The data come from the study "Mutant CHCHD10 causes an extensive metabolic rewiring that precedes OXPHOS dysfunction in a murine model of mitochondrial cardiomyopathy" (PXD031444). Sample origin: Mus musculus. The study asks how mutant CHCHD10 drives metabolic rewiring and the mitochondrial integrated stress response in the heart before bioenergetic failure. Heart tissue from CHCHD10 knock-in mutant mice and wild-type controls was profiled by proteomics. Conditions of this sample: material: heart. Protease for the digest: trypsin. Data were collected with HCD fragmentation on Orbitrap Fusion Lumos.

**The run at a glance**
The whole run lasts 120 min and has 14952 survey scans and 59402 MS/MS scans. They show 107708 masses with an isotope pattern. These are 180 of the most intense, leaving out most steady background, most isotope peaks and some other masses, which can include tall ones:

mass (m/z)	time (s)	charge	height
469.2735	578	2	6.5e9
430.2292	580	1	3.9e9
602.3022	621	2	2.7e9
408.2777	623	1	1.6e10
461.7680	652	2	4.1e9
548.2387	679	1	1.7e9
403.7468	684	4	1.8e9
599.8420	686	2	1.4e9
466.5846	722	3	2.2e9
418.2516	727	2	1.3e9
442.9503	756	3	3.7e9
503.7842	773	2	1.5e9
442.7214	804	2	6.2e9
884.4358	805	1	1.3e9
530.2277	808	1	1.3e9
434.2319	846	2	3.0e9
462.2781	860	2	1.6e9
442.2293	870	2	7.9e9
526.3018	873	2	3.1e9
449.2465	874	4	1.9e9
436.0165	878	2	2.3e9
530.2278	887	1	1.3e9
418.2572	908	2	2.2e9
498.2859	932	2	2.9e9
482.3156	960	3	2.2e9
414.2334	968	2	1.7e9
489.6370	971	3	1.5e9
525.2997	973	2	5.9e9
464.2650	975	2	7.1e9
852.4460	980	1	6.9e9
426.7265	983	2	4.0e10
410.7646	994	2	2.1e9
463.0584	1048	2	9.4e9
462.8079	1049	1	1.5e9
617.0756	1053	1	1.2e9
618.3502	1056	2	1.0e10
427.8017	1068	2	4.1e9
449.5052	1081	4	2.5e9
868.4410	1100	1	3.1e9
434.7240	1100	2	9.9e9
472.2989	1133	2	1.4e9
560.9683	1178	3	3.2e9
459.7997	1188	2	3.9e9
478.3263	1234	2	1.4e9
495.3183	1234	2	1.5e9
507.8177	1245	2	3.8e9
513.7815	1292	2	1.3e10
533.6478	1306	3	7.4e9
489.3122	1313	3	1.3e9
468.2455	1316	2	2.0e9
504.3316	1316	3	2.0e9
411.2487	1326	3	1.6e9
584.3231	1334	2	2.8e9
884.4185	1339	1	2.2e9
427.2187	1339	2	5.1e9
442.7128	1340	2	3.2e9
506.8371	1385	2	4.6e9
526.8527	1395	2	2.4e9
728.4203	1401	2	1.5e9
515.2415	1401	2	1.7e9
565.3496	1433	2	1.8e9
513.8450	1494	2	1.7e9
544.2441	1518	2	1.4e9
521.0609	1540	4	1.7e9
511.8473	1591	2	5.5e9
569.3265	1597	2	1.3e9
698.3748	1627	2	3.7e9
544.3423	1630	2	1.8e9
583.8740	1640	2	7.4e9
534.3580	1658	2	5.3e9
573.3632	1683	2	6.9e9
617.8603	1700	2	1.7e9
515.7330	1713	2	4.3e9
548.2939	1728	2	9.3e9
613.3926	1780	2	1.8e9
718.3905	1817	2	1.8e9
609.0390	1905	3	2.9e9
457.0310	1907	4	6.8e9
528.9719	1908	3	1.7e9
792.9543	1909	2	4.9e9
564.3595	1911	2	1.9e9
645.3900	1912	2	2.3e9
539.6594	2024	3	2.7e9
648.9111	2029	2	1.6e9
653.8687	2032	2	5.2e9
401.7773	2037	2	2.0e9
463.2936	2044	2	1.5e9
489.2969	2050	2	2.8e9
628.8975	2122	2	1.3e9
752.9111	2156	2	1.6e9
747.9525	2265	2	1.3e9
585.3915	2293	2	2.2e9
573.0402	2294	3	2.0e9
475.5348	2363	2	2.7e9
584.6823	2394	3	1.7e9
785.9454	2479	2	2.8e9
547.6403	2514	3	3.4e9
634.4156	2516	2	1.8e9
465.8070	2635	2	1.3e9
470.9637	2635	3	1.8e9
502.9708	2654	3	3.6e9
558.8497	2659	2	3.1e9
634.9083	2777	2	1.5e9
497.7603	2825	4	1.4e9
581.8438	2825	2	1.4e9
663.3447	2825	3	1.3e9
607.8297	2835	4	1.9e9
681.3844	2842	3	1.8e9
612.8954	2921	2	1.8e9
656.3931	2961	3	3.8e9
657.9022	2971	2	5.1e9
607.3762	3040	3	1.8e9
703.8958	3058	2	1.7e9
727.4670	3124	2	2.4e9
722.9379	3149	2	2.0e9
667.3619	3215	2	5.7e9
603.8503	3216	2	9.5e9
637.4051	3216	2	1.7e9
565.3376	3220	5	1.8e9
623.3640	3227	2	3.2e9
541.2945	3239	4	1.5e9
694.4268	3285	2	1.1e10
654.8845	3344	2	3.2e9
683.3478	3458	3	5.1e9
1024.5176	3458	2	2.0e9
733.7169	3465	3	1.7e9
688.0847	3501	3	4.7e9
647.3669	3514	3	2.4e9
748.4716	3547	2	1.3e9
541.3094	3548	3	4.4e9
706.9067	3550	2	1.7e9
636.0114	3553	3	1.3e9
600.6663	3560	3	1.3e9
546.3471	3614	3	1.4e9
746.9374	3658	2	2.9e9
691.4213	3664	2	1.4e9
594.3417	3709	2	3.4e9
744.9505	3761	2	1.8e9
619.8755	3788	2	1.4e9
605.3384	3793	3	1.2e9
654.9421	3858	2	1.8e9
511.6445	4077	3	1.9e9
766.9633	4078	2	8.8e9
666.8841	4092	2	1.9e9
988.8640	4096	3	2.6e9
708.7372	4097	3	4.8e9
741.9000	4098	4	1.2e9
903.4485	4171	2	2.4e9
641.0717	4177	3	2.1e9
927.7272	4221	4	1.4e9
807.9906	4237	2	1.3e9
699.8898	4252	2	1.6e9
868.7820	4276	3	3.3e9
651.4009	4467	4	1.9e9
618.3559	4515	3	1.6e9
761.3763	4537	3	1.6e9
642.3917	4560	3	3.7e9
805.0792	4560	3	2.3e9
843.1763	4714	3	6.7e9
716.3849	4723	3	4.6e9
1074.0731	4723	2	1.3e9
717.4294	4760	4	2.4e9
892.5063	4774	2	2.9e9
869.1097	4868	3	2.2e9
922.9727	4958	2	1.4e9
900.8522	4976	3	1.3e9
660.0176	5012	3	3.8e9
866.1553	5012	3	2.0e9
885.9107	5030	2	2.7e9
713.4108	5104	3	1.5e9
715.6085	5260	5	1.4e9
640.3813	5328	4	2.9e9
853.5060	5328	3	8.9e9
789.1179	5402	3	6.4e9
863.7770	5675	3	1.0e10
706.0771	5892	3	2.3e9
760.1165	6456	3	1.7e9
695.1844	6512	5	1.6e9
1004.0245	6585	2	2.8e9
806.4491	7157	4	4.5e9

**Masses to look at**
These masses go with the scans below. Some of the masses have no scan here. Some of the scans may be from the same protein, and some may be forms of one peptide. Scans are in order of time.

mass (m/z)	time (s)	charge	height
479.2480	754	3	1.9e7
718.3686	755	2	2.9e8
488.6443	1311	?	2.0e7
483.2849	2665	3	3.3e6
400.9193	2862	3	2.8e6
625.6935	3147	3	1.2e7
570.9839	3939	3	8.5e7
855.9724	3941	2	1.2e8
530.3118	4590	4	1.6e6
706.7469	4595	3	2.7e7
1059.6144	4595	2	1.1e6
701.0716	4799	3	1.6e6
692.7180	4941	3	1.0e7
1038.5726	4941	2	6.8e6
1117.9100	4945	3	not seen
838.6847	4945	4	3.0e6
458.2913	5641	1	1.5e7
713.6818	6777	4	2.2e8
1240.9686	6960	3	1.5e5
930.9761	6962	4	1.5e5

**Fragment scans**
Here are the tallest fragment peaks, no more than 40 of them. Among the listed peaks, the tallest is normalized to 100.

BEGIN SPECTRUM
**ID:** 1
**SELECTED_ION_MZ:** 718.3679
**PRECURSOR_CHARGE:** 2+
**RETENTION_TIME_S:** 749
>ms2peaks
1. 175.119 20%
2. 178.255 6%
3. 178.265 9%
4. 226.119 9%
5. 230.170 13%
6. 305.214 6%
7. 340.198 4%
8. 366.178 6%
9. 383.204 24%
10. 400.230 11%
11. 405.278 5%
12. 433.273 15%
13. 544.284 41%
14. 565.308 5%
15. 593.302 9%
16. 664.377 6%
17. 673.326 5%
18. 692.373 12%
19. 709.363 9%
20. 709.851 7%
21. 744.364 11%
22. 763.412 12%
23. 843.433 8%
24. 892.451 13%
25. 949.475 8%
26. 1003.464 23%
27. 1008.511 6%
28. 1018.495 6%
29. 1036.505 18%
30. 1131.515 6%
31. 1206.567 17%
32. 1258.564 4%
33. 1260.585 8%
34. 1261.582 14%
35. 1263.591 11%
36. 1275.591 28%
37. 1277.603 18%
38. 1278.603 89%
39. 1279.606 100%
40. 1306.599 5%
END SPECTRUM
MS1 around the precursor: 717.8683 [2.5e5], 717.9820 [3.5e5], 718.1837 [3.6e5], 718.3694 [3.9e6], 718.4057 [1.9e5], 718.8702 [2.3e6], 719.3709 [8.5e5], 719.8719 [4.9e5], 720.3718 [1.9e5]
Suggested sequence: (tmtpro)-QC(cam)VAEGSPQR, 99%
Source protein: Nidogen-1 (Nid1, P10493)
Annotated peaks: 175.119 = y1, 226.119 = internal-PQ, 305.214 = cleaved tag, 383.204 = y3-NH3, 400.230 = y3, 405.278 = a1, 433.273 = b1, 544.284 = y5, 565.308 = a2, 593.302 = b2, 664.377 = a3, 673.326 = y6, 692.373 = b3, 709.363 = prec-H2O^2, 709.851 = prec-NH3^2, 744.364 = y7, 763.412 = b4, 843.433 = y8, 892.451 = b5, 949.475 = b6, 1003.464 = y9, 1008.511 = a7, 1018.495 = b7-H2O, 1036.505 = b7

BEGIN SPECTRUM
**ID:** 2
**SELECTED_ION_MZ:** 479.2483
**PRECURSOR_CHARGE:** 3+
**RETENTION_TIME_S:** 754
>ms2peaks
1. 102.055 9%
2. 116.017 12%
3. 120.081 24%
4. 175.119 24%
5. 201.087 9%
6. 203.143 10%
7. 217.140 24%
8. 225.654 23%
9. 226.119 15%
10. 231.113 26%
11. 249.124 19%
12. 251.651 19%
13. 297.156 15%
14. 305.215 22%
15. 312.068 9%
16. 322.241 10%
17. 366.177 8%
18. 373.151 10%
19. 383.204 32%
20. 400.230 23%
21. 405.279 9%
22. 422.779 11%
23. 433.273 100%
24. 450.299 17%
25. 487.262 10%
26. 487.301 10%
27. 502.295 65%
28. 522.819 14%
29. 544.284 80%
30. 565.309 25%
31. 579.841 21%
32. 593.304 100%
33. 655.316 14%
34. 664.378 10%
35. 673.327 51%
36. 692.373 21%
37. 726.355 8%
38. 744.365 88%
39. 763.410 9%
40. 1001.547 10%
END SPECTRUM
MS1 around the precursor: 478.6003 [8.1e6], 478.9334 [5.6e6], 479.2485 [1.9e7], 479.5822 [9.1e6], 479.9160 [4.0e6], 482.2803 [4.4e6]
The same neutral mass as scan 1, at another charge and at about the same time. The peaks in common include that scan's b2, b3, b4, y1, y3, y5, y6 and y7.
Suggested sequence: (tmtpro)-QC(cam)VAEGSPQR, 99%
Source protein: Nidogen-1 (Nid1, P10493)
Annotated peaks: 102.055 = immonium E, 175.119 = y1, 201.087 = internal-AE, 226.119 = internal-PQ, 305.215 = cleaved tag, 383.204 = y3-NH3, 400.230 = y3, 405.279 = a1, 433.273 = b1, 487.262 = y4, 544.284 = y5, 565.309 = a2, 593.304 = b2, 655.316 = y6-H2O, 664.378 = a3, 673.327 = y6, 692.373 = b3, 726.355 = y7-H2O, 744.365 = y7, 763.410 = b4

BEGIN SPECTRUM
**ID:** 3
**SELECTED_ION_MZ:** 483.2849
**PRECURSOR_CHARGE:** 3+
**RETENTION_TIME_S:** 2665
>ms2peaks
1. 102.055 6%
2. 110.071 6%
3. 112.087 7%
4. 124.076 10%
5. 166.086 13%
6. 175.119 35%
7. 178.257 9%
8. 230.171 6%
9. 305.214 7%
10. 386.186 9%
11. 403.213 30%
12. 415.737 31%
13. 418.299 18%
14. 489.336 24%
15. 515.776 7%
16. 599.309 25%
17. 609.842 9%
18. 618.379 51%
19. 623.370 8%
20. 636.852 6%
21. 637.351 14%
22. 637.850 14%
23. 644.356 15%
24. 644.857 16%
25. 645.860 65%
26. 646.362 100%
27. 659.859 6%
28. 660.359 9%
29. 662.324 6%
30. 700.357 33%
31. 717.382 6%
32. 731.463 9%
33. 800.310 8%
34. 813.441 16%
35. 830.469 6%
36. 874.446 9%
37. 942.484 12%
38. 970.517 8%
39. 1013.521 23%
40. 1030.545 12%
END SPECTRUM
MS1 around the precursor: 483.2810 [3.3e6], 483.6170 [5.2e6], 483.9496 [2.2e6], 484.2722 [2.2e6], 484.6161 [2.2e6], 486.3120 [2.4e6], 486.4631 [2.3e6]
Suggested sequence: (tmtpro)-LAELTGRPMR, 99%
Source protein: Lys-63-specific deubiquitinase BRCC36 (Brcc3, P46737)
Annotated peaks: 102.055 = immonium E, 112.087 = immonium R-NH3, 175.119 = y1, 305.214 = cleaved tag, 386.186 = y3-NH3, 403.213 = y3, 415.737 = y7^2, 418.299 = b1, 489.336 = b2, 515.776 = y9^2, 599.309 = y5-NH3, 618.379 = b3, 700.357 = y6-NH3, 717.382 = y6, 731.463 = b4, 813.441 = y7-NH3, 830.469 = y7, 942.484 = y8-NH3, 1013.521 = y9-NH3, 1030.545 = y9

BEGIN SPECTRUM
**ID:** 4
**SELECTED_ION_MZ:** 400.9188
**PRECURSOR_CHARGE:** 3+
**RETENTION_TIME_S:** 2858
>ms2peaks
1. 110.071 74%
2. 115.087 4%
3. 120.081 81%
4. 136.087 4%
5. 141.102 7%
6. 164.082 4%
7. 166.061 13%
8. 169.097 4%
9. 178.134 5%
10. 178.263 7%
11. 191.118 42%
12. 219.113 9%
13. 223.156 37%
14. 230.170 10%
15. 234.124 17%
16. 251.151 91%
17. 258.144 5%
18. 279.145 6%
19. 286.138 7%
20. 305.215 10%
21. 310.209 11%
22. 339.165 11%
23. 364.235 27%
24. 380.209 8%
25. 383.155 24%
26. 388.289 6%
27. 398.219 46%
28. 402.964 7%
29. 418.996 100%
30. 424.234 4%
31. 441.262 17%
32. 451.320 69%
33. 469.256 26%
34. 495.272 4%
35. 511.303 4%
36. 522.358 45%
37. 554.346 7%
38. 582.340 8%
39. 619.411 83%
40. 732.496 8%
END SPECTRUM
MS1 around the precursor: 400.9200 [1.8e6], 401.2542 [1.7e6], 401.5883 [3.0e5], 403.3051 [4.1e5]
Suggested sequence: AFLHIPAK(tmtpro), 98%
Source protein: Nidogen-1 (Nid1, P10493)
Annotated peaks: 110.071 = immonium H, 120.081 = immonium F, 141.102 = internal-PA-CO, 169.097 = internal-PA, 191.118 = a2, 219.113 = b2, 223.156 = internal-LH-CO, 251.151 = internal-LH, 305.215 = cleaved tag, 310.209 = y3^2, 364.235 = internal-LHI, 398.219 = internal-FLH, 441.262 = a4, 451.320 = y1, 469.256 = b4, 511.303 = internal-FLHI, 522.358 = y2, 554.346 = a5, 582.340 = b5, 619.411 = y3, 732.496 = y4

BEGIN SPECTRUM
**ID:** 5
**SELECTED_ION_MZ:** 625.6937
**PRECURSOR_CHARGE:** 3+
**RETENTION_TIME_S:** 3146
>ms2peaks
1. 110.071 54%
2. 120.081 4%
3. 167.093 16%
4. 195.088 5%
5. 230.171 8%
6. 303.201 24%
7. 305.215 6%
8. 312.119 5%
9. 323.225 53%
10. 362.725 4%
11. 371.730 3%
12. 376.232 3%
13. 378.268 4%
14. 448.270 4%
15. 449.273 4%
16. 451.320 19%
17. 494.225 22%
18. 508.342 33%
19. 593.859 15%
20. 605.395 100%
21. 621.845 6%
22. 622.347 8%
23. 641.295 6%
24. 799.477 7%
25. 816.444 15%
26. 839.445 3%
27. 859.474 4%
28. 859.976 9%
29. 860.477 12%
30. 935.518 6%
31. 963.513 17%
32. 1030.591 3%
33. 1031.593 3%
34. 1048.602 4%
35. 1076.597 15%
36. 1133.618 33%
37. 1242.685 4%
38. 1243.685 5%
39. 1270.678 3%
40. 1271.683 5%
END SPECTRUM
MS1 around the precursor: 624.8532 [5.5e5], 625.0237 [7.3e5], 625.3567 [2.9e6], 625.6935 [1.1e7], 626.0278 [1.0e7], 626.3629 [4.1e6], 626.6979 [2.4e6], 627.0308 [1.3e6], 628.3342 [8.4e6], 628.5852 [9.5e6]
Suggested sequence: (tmtpro)-Q(-nh3)AEVTFLGHPGK(tmtpro), 70%; or none of these, 30%
Source protein: Nidogen-1 (Nid1, P10493), if the peptide is right
Annotated peaks: 110.071 = immonium H, 120.081 = immonium F, 167.093 = internal-GH-CO, 195.088 = internal-GH, 303.201 = y3^2, 305.215 = cleaved tag, 371.730 = y4^2, 448.270 = y6-NH3^2, 451.320 = y1, 508.342 = y2, 605.395 = y3, 799.477 = y5, 816.444 = b5, 935.518 = a6, 963.513 = b6, 1048.602 = a7, 1076.597 = b7, 1133.618 = b8, 1242.685 = a9, 1243.685 = a9 13C, 1270.678 = b9, 1271.683 = b9 13C

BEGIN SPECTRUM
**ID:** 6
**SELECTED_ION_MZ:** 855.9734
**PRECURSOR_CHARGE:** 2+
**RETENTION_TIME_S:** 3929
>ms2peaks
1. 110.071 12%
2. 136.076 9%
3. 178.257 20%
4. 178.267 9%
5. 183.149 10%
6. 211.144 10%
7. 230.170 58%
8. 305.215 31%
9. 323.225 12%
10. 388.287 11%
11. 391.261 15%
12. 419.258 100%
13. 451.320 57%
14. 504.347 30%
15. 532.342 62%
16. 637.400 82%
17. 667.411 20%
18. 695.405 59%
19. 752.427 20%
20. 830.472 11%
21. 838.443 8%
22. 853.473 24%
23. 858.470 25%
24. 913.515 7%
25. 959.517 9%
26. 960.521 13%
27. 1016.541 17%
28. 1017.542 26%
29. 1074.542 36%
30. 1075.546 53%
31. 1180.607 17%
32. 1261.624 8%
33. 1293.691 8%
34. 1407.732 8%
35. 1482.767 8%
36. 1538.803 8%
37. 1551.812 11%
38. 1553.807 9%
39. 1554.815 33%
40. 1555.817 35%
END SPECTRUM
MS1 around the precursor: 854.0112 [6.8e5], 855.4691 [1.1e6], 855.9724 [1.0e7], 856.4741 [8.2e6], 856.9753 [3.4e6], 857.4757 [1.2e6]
Suggested sequence: (tmtpro)-NLYYTDWK(tmtpro), 99%
Source protein: Nidogen-1 (Nid1, P10493)
Annotated peaks: 136.076 = immonium Y, 305.215 = cleaved tag, 391.261 = a1, 419.258 = b1, 451.320 = y1, 504.347 = a2, 532.342 = b2, 637.400 = y2, 667.411 = a3, 695.405 = b3, 752.427 = y3, 830.472 = a4, 853.473 = y4, 858.470 = b4, 959.517 = b5, 1016.541 = y5, 1074.542 = b6

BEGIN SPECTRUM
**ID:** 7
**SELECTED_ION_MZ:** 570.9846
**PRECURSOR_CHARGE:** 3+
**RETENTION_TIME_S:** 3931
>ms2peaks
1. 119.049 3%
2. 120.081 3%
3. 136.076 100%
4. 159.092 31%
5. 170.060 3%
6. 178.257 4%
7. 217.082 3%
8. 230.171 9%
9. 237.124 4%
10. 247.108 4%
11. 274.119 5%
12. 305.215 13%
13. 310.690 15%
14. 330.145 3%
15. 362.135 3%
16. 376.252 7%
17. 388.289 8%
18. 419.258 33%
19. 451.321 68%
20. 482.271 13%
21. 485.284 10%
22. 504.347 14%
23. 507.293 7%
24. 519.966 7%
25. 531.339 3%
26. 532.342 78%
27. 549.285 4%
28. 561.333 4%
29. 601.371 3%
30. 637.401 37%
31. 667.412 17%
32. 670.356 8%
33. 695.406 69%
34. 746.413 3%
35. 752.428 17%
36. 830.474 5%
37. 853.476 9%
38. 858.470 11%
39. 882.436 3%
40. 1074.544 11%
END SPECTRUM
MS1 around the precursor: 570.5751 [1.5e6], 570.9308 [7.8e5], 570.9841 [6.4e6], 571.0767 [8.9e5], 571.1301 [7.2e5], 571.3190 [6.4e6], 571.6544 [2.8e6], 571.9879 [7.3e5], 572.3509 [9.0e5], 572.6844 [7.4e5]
The same neutral mass as scan 6, in a different charge state and at about the same time. Recurring here: scan 6's b2, b3, b4, b6, y1, y2, y3 and y4.
Suggested sequence: (tmtpro)-NLYYTDWK(tmtpro), 99%
Source protein: Nidogen-1 (Nid1, P10493)
Annotated peaks: 136.076 = immonium Y, 159.092 = immonium W, 217.082 = internal-TD, 305.215 = cleaved tag, 310.690 = y2-NH3^2, 419.258 = b1, 451.321 = y1, 504.347 = a2, 532.342 = b2, 637.401 = y2, 667.412 = a3, 695.406 = b3, 752.428 = y3, 830.474 = a4, 853.476 = y4, 858.470 = b4, 1074.544 = b6

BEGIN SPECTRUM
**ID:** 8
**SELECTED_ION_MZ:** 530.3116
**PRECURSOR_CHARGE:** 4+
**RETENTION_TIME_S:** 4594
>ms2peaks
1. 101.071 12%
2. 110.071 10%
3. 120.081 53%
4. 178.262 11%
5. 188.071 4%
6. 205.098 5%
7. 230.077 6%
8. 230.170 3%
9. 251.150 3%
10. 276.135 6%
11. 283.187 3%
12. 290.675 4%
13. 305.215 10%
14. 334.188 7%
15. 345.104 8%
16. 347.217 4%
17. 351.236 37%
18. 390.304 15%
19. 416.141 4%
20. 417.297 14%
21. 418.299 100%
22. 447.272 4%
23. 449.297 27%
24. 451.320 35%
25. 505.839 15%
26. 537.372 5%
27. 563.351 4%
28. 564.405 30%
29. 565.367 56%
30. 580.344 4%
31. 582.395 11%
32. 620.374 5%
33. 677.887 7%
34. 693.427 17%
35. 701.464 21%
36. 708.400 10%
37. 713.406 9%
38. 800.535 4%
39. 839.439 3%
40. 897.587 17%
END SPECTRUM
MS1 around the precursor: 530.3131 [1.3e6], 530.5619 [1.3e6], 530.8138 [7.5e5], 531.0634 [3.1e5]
Suggested sequence: (tmtpro)-LFQADNDLPVHLK(tmtpro), 99%
Source protein: Cytochrome c oxidase subunit 7A1, mitochondrial (Cox7a1, P56392)
Annotated peaks: 101.071 = immonium Q, 110.071 = immonium H, 120.081 = immonium F, 230.077 = internal-DN, 251.150 = internal-HL, 276.135 = internal-FQ, 305.215 = cleaved tag, 334.188 = internal-PVH, 345.104 = internal-DND, 351.236 = y3^2, 390.304 = a1, 416.141 = internal-ADND, 418.299 = b1, 447.272 = internal-LPVH, 449.297 = y5^2, 451.320 = y1, 505.839 = y6^2, 537.372 = a2, 563.351 = y7^2, 564.405 = y2, 565.367 = b2, 620.374 = y8^2, 677.887 = y9^2, 693.427 = b3, 701.464 = y3, 713.406 = y10^2, 800.535 = y4, 897.587 = y5

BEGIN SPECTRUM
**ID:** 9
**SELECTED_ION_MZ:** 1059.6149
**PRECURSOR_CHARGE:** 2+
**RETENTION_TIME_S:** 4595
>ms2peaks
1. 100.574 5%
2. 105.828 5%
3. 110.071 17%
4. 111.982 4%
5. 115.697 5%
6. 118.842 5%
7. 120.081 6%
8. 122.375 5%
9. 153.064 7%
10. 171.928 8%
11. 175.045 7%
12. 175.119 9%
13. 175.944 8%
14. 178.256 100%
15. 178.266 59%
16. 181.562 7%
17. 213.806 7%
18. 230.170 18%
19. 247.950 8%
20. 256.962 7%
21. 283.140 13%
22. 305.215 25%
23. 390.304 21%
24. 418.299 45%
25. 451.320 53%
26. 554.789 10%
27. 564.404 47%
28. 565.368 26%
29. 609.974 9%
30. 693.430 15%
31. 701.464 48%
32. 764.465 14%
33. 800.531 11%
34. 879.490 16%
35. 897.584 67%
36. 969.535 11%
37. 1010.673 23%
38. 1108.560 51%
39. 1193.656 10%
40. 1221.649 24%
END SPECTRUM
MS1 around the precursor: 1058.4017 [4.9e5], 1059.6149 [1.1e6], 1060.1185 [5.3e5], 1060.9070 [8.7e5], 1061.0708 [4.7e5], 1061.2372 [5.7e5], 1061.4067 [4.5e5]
Same neutral mass as scan 8, at another charge and at about the same time. Shared peaks include scan 8's b1, b2, b3, y1, y2, y3, y4 and y5.
Suggested sequence: (tmtpro)-LFQADNDLPVHLK(tmtpro), 99%
Source protein: Cytochrome c oxidase subunit 7A1, mitochondrial (Cox7a1, P56392)
Annotated peaks: 110.071 = immonium H, 120.081 = immonium F, 305.215 = cleaved tag, 390.304 = a1, 418.299 = b1, 451.320 = y1, 564.404 = y2, 565.368 = b2, 693.430 = b3, 701.464 = y3, 764.465 = b4, 800.531 = y4, 879.490 = b5, 897.584 = y5, 1010.673 = y6, 1108.560 = b7, 1193.656 = a8, 1221.649 = b8

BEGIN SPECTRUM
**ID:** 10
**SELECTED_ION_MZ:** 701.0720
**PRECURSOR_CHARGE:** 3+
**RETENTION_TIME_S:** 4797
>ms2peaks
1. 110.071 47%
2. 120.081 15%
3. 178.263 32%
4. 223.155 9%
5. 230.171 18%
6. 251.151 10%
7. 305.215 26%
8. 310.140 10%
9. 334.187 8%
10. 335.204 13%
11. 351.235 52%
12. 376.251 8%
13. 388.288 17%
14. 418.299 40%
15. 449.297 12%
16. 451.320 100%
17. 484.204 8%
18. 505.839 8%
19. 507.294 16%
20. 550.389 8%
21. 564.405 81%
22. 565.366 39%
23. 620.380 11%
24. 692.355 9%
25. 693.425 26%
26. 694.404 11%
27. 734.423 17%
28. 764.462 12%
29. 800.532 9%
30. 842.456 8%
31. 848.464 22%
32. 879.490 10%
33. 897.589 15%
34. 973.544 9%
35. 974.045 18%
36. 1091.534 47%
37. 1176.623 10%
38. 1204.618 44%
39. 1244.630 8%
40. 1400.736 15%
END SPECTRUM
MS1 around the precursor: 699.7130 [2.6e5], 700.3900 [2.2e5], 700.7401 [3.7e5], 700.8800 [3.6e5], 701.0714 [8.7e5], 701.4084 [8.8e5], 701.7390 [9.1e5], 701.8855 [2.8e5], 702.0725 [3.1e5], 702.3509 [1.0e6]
Against scan 9, the neutral mass is about 17.02 Da lighter. Recurring here: that scan's b2, b3, b4, b5, y1, y2, y4 and y5. Shifted by that mass: that scan's b7 to 1091.534, b8 to 1204.618.
Suggested sequence: (tmtpro)-LFQADN(-nh3)DLPVHLK(tmtpro), 75%; or none of these, 25%
Source protein: Cytochrome c oxidase subunit 7A1, mitochondrial (Cox7a1, P56392), if the peptide is right
Annotated peaks: 110.071 = immonium H, 120.081 = immonium F, 223.155 = internal-HL-CO, 251.151 = internal-HL, 305.215 = cleaved tag, 334.187 = internal-PVH, 351.235 = y3^2, 418.299 = b1, 449.297 = y5^2, 451.320 = y1, 505.839 = y6^2, 564.405 = y2, 565.366 = b2, 693.425 = b3, 764.462 = b4, 800.532 = y4, 842.456 = y12^2, 879.490 = b5, 897.589 = y5, 1091.534 = b7, 1176.623 = a8, 1204.618 = b8, 1400.736 = b10

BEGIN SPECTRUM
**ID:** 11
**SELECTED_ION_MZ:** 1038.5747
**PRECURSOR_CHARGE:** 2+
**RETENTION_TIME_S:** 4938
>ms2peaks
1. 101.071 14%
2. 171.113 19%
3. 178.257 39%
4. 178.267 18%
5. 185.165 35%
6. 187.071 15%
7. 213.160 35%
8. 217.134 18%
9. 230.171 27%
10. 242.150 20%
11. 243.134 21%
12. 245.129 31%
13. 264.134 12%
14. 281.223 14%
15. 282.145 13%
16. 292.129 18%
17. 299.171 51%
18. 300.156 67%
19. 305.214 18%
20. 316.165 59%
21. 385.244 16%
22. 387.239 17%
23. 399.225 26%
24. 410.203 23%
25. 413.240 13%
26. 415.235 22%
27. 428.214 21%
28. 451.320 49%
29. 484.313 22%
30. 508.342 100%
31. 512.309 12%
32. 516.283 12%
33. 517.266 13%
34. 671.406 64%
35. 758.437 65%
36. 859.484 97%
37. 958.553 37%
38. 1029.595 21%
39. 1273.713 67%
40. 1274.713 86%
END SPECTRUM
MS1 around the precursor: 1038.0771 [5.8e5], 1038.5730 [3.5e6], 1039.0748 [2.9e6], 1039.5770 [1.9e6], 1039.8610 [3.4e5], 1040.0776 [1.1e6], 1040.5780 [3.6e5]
Suggested sequence: VLEGLQYPFAVTSYGK(tmtpro), 99%
Source protein: Nidogen-1 (Nid1, P10493)
Annotated peaks: 101.071 = immonium Q, 171.113 = internal-GL, 185.165 = a2, 187.071 = internal-EG, 213.160 = b2, 217.134 = internal-PF-CO, 242.150 = internal-LQ, 243.134 = internal-LE, 245.129 = internal-PF, 264.134 = internal-QY-CO, 282.145 = internal-LEG-H2O, 292.129 = internal-QY, 299.171 = internal-GLQ, 300.156 = internal-LEG, 305.214 = cleaved tag, 316.165 = internal-PFA, 399.225 = b4, 413.240 = internal-LEGL, 415.235 = internal-PFAV, 428.214 = internal-EGLQ, 451.320 = y1, 484.313 = a5, 508.342 = y2, 512.309 = b5, 516.283 = internal-PFAVT, 671.406 = y3, 758.437 = y4, 859.484 = y5, 958.553 = y6, 1029.595 = y7, 1273.713 = y9, 1274.713 = y9 13C

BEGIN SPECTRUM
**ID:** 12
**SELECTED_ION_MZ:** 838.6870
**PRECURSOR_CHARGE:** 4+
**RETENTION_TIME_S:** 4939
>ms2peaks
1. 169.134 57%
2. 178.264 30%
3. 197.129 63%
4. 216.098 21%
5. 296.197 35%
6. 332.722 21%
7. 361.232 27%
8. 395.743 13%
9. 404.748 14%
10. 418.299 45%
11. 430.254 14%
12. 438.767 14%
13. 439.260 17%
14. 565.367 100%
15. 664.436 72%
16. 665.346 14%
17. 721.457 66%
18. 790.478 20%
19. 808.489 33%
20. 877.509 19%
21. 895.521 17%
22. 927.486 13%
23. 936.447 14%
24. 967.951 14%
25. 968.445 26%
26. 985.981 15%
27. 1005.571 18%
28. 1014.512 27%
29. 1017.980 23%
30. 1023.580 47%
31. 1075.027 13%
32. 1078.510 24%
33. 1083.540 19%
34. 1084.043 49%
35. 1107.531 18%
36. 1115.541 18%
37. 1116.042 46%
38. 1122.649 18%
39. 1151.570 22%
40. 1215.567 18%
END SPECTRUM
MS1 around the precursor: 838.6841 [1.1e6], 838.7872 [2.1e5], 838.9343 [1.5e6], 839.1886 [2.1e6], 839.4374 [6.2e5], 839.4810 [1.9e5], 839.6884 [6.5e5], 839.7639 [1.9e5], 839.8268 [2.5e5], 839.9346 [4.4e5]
Suggested sequence: (tmtpro)-IFVGSSQVPVVFENTDLHSYVVM(ox)NHGR, 90%
Source protein: Nidogen-1 (Nid1, P10493)
Annotated peaks: 169.134 = internal-VP-CO, 197.129 = internal-VP, 216.098 = internal-SQ, 296.197 = internal-VPV, 418.299 = b1, 565.367 = b2, 664.436 = b3, 665.346 = y6-CH4SO, 721.457 = b4, 790.478 = b5-H2O, 808.489 = b5, 877.509 = b6-H2O, 895.521 = b6, 927.486 = y8-CH4SO, 967.951 = y16^2, 968.445 = y16^2 13C, 1005.571 = b7-H2O, 1014.512 = y9-CH4SO, 1023.580 = b7, 1078.510 = y9, 1083.540 = y19-CH4SO^2, 1115.541 = y19^2, 1116.042 = y19^2 13C, 1122.649 = b8, 1151.570 = y10-CH4SO, 1215.567 = y10

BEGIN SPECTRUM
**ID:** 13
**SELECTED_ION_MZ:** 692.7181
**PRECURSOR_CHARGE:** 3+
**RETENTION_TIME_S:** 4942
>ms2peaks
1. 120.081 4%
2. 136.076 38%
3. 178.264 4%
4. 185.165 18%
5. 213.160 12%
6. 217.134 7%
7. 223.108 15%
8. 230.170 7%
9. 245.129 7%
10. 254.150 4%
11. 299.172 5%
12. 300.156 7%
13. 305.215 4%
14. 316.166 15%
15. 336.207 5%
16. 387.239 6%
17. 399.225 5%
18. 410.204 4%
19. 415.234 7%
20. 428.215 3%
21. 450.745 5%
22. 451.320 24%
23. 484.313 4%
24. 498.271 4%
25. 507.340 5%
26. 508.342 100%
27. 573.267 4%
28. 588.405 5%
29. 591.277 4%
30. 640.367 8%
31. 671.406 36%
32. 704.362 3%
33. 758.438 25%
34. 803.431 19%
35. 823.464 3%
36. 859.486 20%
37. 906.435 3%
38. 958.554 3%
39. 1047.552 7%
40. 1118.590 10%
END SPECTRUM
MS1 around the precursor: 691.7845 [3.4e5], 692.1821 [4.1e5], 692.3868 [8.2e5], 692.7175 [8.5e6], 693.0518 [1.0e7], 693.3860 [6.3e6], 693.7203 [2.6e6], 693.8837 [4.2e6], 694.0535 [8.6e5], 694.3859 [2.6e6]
Same neutral mass as scan 11, at another charge and at about the same time. The peaks in common include that scan's b2, b4, y1, y2, y3, y4, y5 and y6.
Suggested sequence: VLEGLQYPFAVTSYGK(tmtpro), 99%
Source protein: Nidogen-1 (Nid1, P10493)
Annotated peaks: 120.081 = immonium F, 136.076 = immonium Y, 185.165 = a2, 213.160 = b2, 217.134 = internal-PF-CO, 245.129 = internal-PF, 299.172 = internal-GLQ, 300.156 = internal-LEG, 305.215 = cleaved tag, 316.166 = internal-PFA, 336.207 = y3^2, 399.225 = b4, 415.234 = internal-PFAV, 428.215 = internal-EGLQ, 451.320 = y1, 508.342 = y2, 640.367 = b6, 671.406 = y3, 758.438 = y4, 803.431 = b7, 859.486 = y5, 958.554 = y6, 1047.552 = b9, 1118.590 = b10

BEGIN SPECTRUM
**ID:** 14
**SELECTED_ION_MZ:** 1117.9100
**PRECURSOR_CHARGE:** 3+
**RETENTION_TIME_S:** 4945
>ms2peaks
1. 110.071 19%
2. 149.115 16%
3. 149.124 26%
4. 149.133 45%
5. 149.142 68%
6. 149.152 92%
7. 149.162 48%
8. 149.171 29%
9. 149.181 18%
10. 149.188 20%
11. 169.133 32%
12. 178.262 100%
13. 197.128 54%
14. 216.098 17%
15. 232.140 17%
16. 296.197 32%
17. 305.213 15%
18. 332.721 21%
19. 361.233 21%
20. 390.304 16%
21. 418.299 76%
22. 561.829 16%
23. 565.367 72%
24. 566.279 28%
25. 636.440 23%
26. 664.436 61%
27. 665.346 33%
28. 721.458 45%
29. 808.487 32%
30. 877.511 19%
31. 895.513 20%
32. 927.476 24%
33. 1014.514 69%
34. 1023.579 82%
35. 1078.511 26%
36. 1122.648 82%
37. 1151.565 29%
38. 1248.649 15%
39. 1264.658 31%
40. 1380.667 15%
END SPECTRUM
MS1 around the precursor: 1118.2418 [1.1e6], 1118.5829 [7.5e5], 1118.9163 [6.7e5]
Same neutral mass as scan 12, at another charge and at about the same time. Recurring here: scan 12's b2, b3, b4, b5, b6, b7, b8 and y9.
Suggested sequence: (tmtpro)-IFVGSSQVPVVFENTDLHSYVVM(ox)NHGR, 90%
Source protein: Nidogen-1 (Nid1, P10493)
Annotated peaks: 110.071 = immonium H, 232.140 = y2, 296.197 = internal-VPV, 305.213 = cleaved tag, 390.304 = a1, 418.299 = b1, 565.367 = b2, 566.279 = y5-CH4SO, 636.440 = a3, 664.436 = b3, 665.346 = y6-CH4SO, 721.458 = b4, 808.487 = b5, 877.511 = b6-H2O, 895.513 = b6, 927.476 = y8-CH4SO, 1014.514 = y9-CH4SO, 1023.579 = b7, 1078.511 = y9, 1122.648 = b8, 1151.565 = y10-CH4SO, 1264.658 = y11-CH4SO

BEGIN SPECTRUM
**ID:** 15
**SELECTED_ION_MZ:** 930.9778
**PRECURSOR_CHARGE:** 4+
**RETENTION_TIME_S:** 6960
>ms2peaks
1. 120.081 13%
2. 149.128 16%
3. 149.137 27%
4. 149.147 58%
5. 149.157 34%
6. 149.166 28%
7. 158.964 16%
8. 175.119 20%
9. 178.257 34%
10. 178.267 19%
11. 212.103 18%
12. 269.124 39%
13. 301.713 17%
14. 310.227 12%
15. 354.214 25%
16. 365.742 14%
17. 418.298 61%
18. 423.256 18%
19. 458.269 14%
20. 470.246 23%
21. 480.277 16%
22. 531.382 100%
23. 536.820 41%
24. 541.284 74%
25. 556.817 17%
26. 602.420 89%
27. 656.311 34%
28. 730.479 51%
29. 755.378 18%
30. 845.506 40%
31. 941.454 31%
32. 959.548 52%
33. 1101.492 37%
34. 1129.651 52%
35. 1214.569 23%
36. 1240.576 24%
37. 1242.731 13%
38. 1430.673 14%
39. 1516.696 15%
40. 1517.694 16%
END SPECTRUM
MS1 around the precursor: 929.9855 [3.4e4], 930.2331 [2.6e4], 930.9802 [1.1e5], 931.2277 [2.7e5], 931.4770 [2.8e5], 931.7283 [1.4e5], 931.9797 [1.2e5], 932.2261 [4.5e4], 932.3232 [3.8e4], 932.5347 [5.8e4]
Suggested sequence: (tmtpro)-ILAQDNLGLPNGLTFDAFSSQLC(cam)WVDAGTHR, 99%
Source protein: Nidogen-1 (Nid1, P10493)
Annotated peaks: 120.081 = immonium F, 175.119 = y1, 212.103 = internal-PN, 269.124 = internal-PNG, 418.298 = b1, 470.246 = y4, 531.382 = b2, 541.284 = y5, 602.420 = b3, 656.311 = y6, 730.479 = b4, 755.378 = y7, 845.506 = b5, 941.454 = y8, 959.548 = b6, 1101.492 = y9, 1129.651 = b8, 1214.569 = y10, 1242.731 = b9, 1516.696 = y13, 1517.694 = y13 13C

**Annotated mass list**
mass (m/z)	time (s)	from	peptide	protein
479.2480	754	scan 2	(tmtpro)-QC(cam)VAEGSPQR	Nid1
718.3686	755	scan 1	(tmtpro)-QC(cam)VAEGSPQR	Nid1
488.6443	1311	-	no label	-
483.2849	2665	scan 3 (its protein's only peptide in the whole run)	(tmtpro)-LAELTGRPMR	Brcc3 (rests on one peptide)
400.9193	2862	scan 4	AFLHIPAK(tmtpro)	Nid1
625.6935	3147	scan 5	(tmtpro)-Q(-nh3)AEVTFLGHPGK(tmtpro) (uncertain)	Nid1, if the peptide is right
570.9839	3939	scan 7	(tmtpro)-NLYYTDWK(tmtpro)	Nid1
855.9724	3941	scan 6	(tmtpro)-NLYYTDWK(tmtpro)	Nid1
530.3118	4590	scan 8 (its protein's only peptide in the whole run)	(tmtpro)-LFQADNDLPVHLK(tmtpro)	Cox7a1 (rests on one peptide)
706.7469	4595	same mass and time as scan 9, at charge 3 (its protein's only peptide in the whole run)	(tmtpro)-LFQADNDLPVHLK(tmtpro)	Cox7a1 (rests on one peptide)
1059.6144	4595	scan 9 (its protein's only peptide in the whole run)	(tmtpro)-LFQADNDLPVHLK(tmtpro)	Cox7a1 (rests on one peptide)
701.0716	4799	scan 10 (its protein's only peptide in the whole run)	(tmtpro)-LFQADN(-nh3)DLPVHLK(tmtpro) (uncertain)	Cox7a1, if the peptide is right (rests on one peptide)
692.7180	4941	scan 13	VLEGLQYPFAVTSYGK(tmtpro)	Nid1
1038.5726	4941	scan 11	VLEGLQYPFAVTSYGK(tmtpro)	Nid1
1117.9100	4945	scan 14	(tmtpro)-IFVGSSQVPVVFENTDLHSYVVM(ox)NHGR	Nid1
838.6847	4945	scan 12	(tmtpro)-IFVGSSQVPVVFENTDLHSYVVM(ox)NHGR	Nid1
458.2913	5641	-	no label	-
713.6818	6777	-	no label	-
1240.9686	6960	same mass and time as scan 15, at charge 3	(tmtpro)-ILAQDNLGLPNGLTFDAFSSQLC(cam)WVDAGTHR	Nid1
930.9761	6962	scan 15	(tmtpro)-ILAQDNLGLPNGLTFDAFSSQLC(cam)WVDAGTHR	Nid1

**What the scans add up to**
- Scans 1, 2, 4, 6, 7, 11, 12, 13, 14 and 15: 6 peptides of Nidogen-1 (Nid1, P10493). These scans cover residues 422-431, 440-466, 969-976, 1100-1130 and 1144-1167 of its 1245 residues. Scan 5 may belong here too.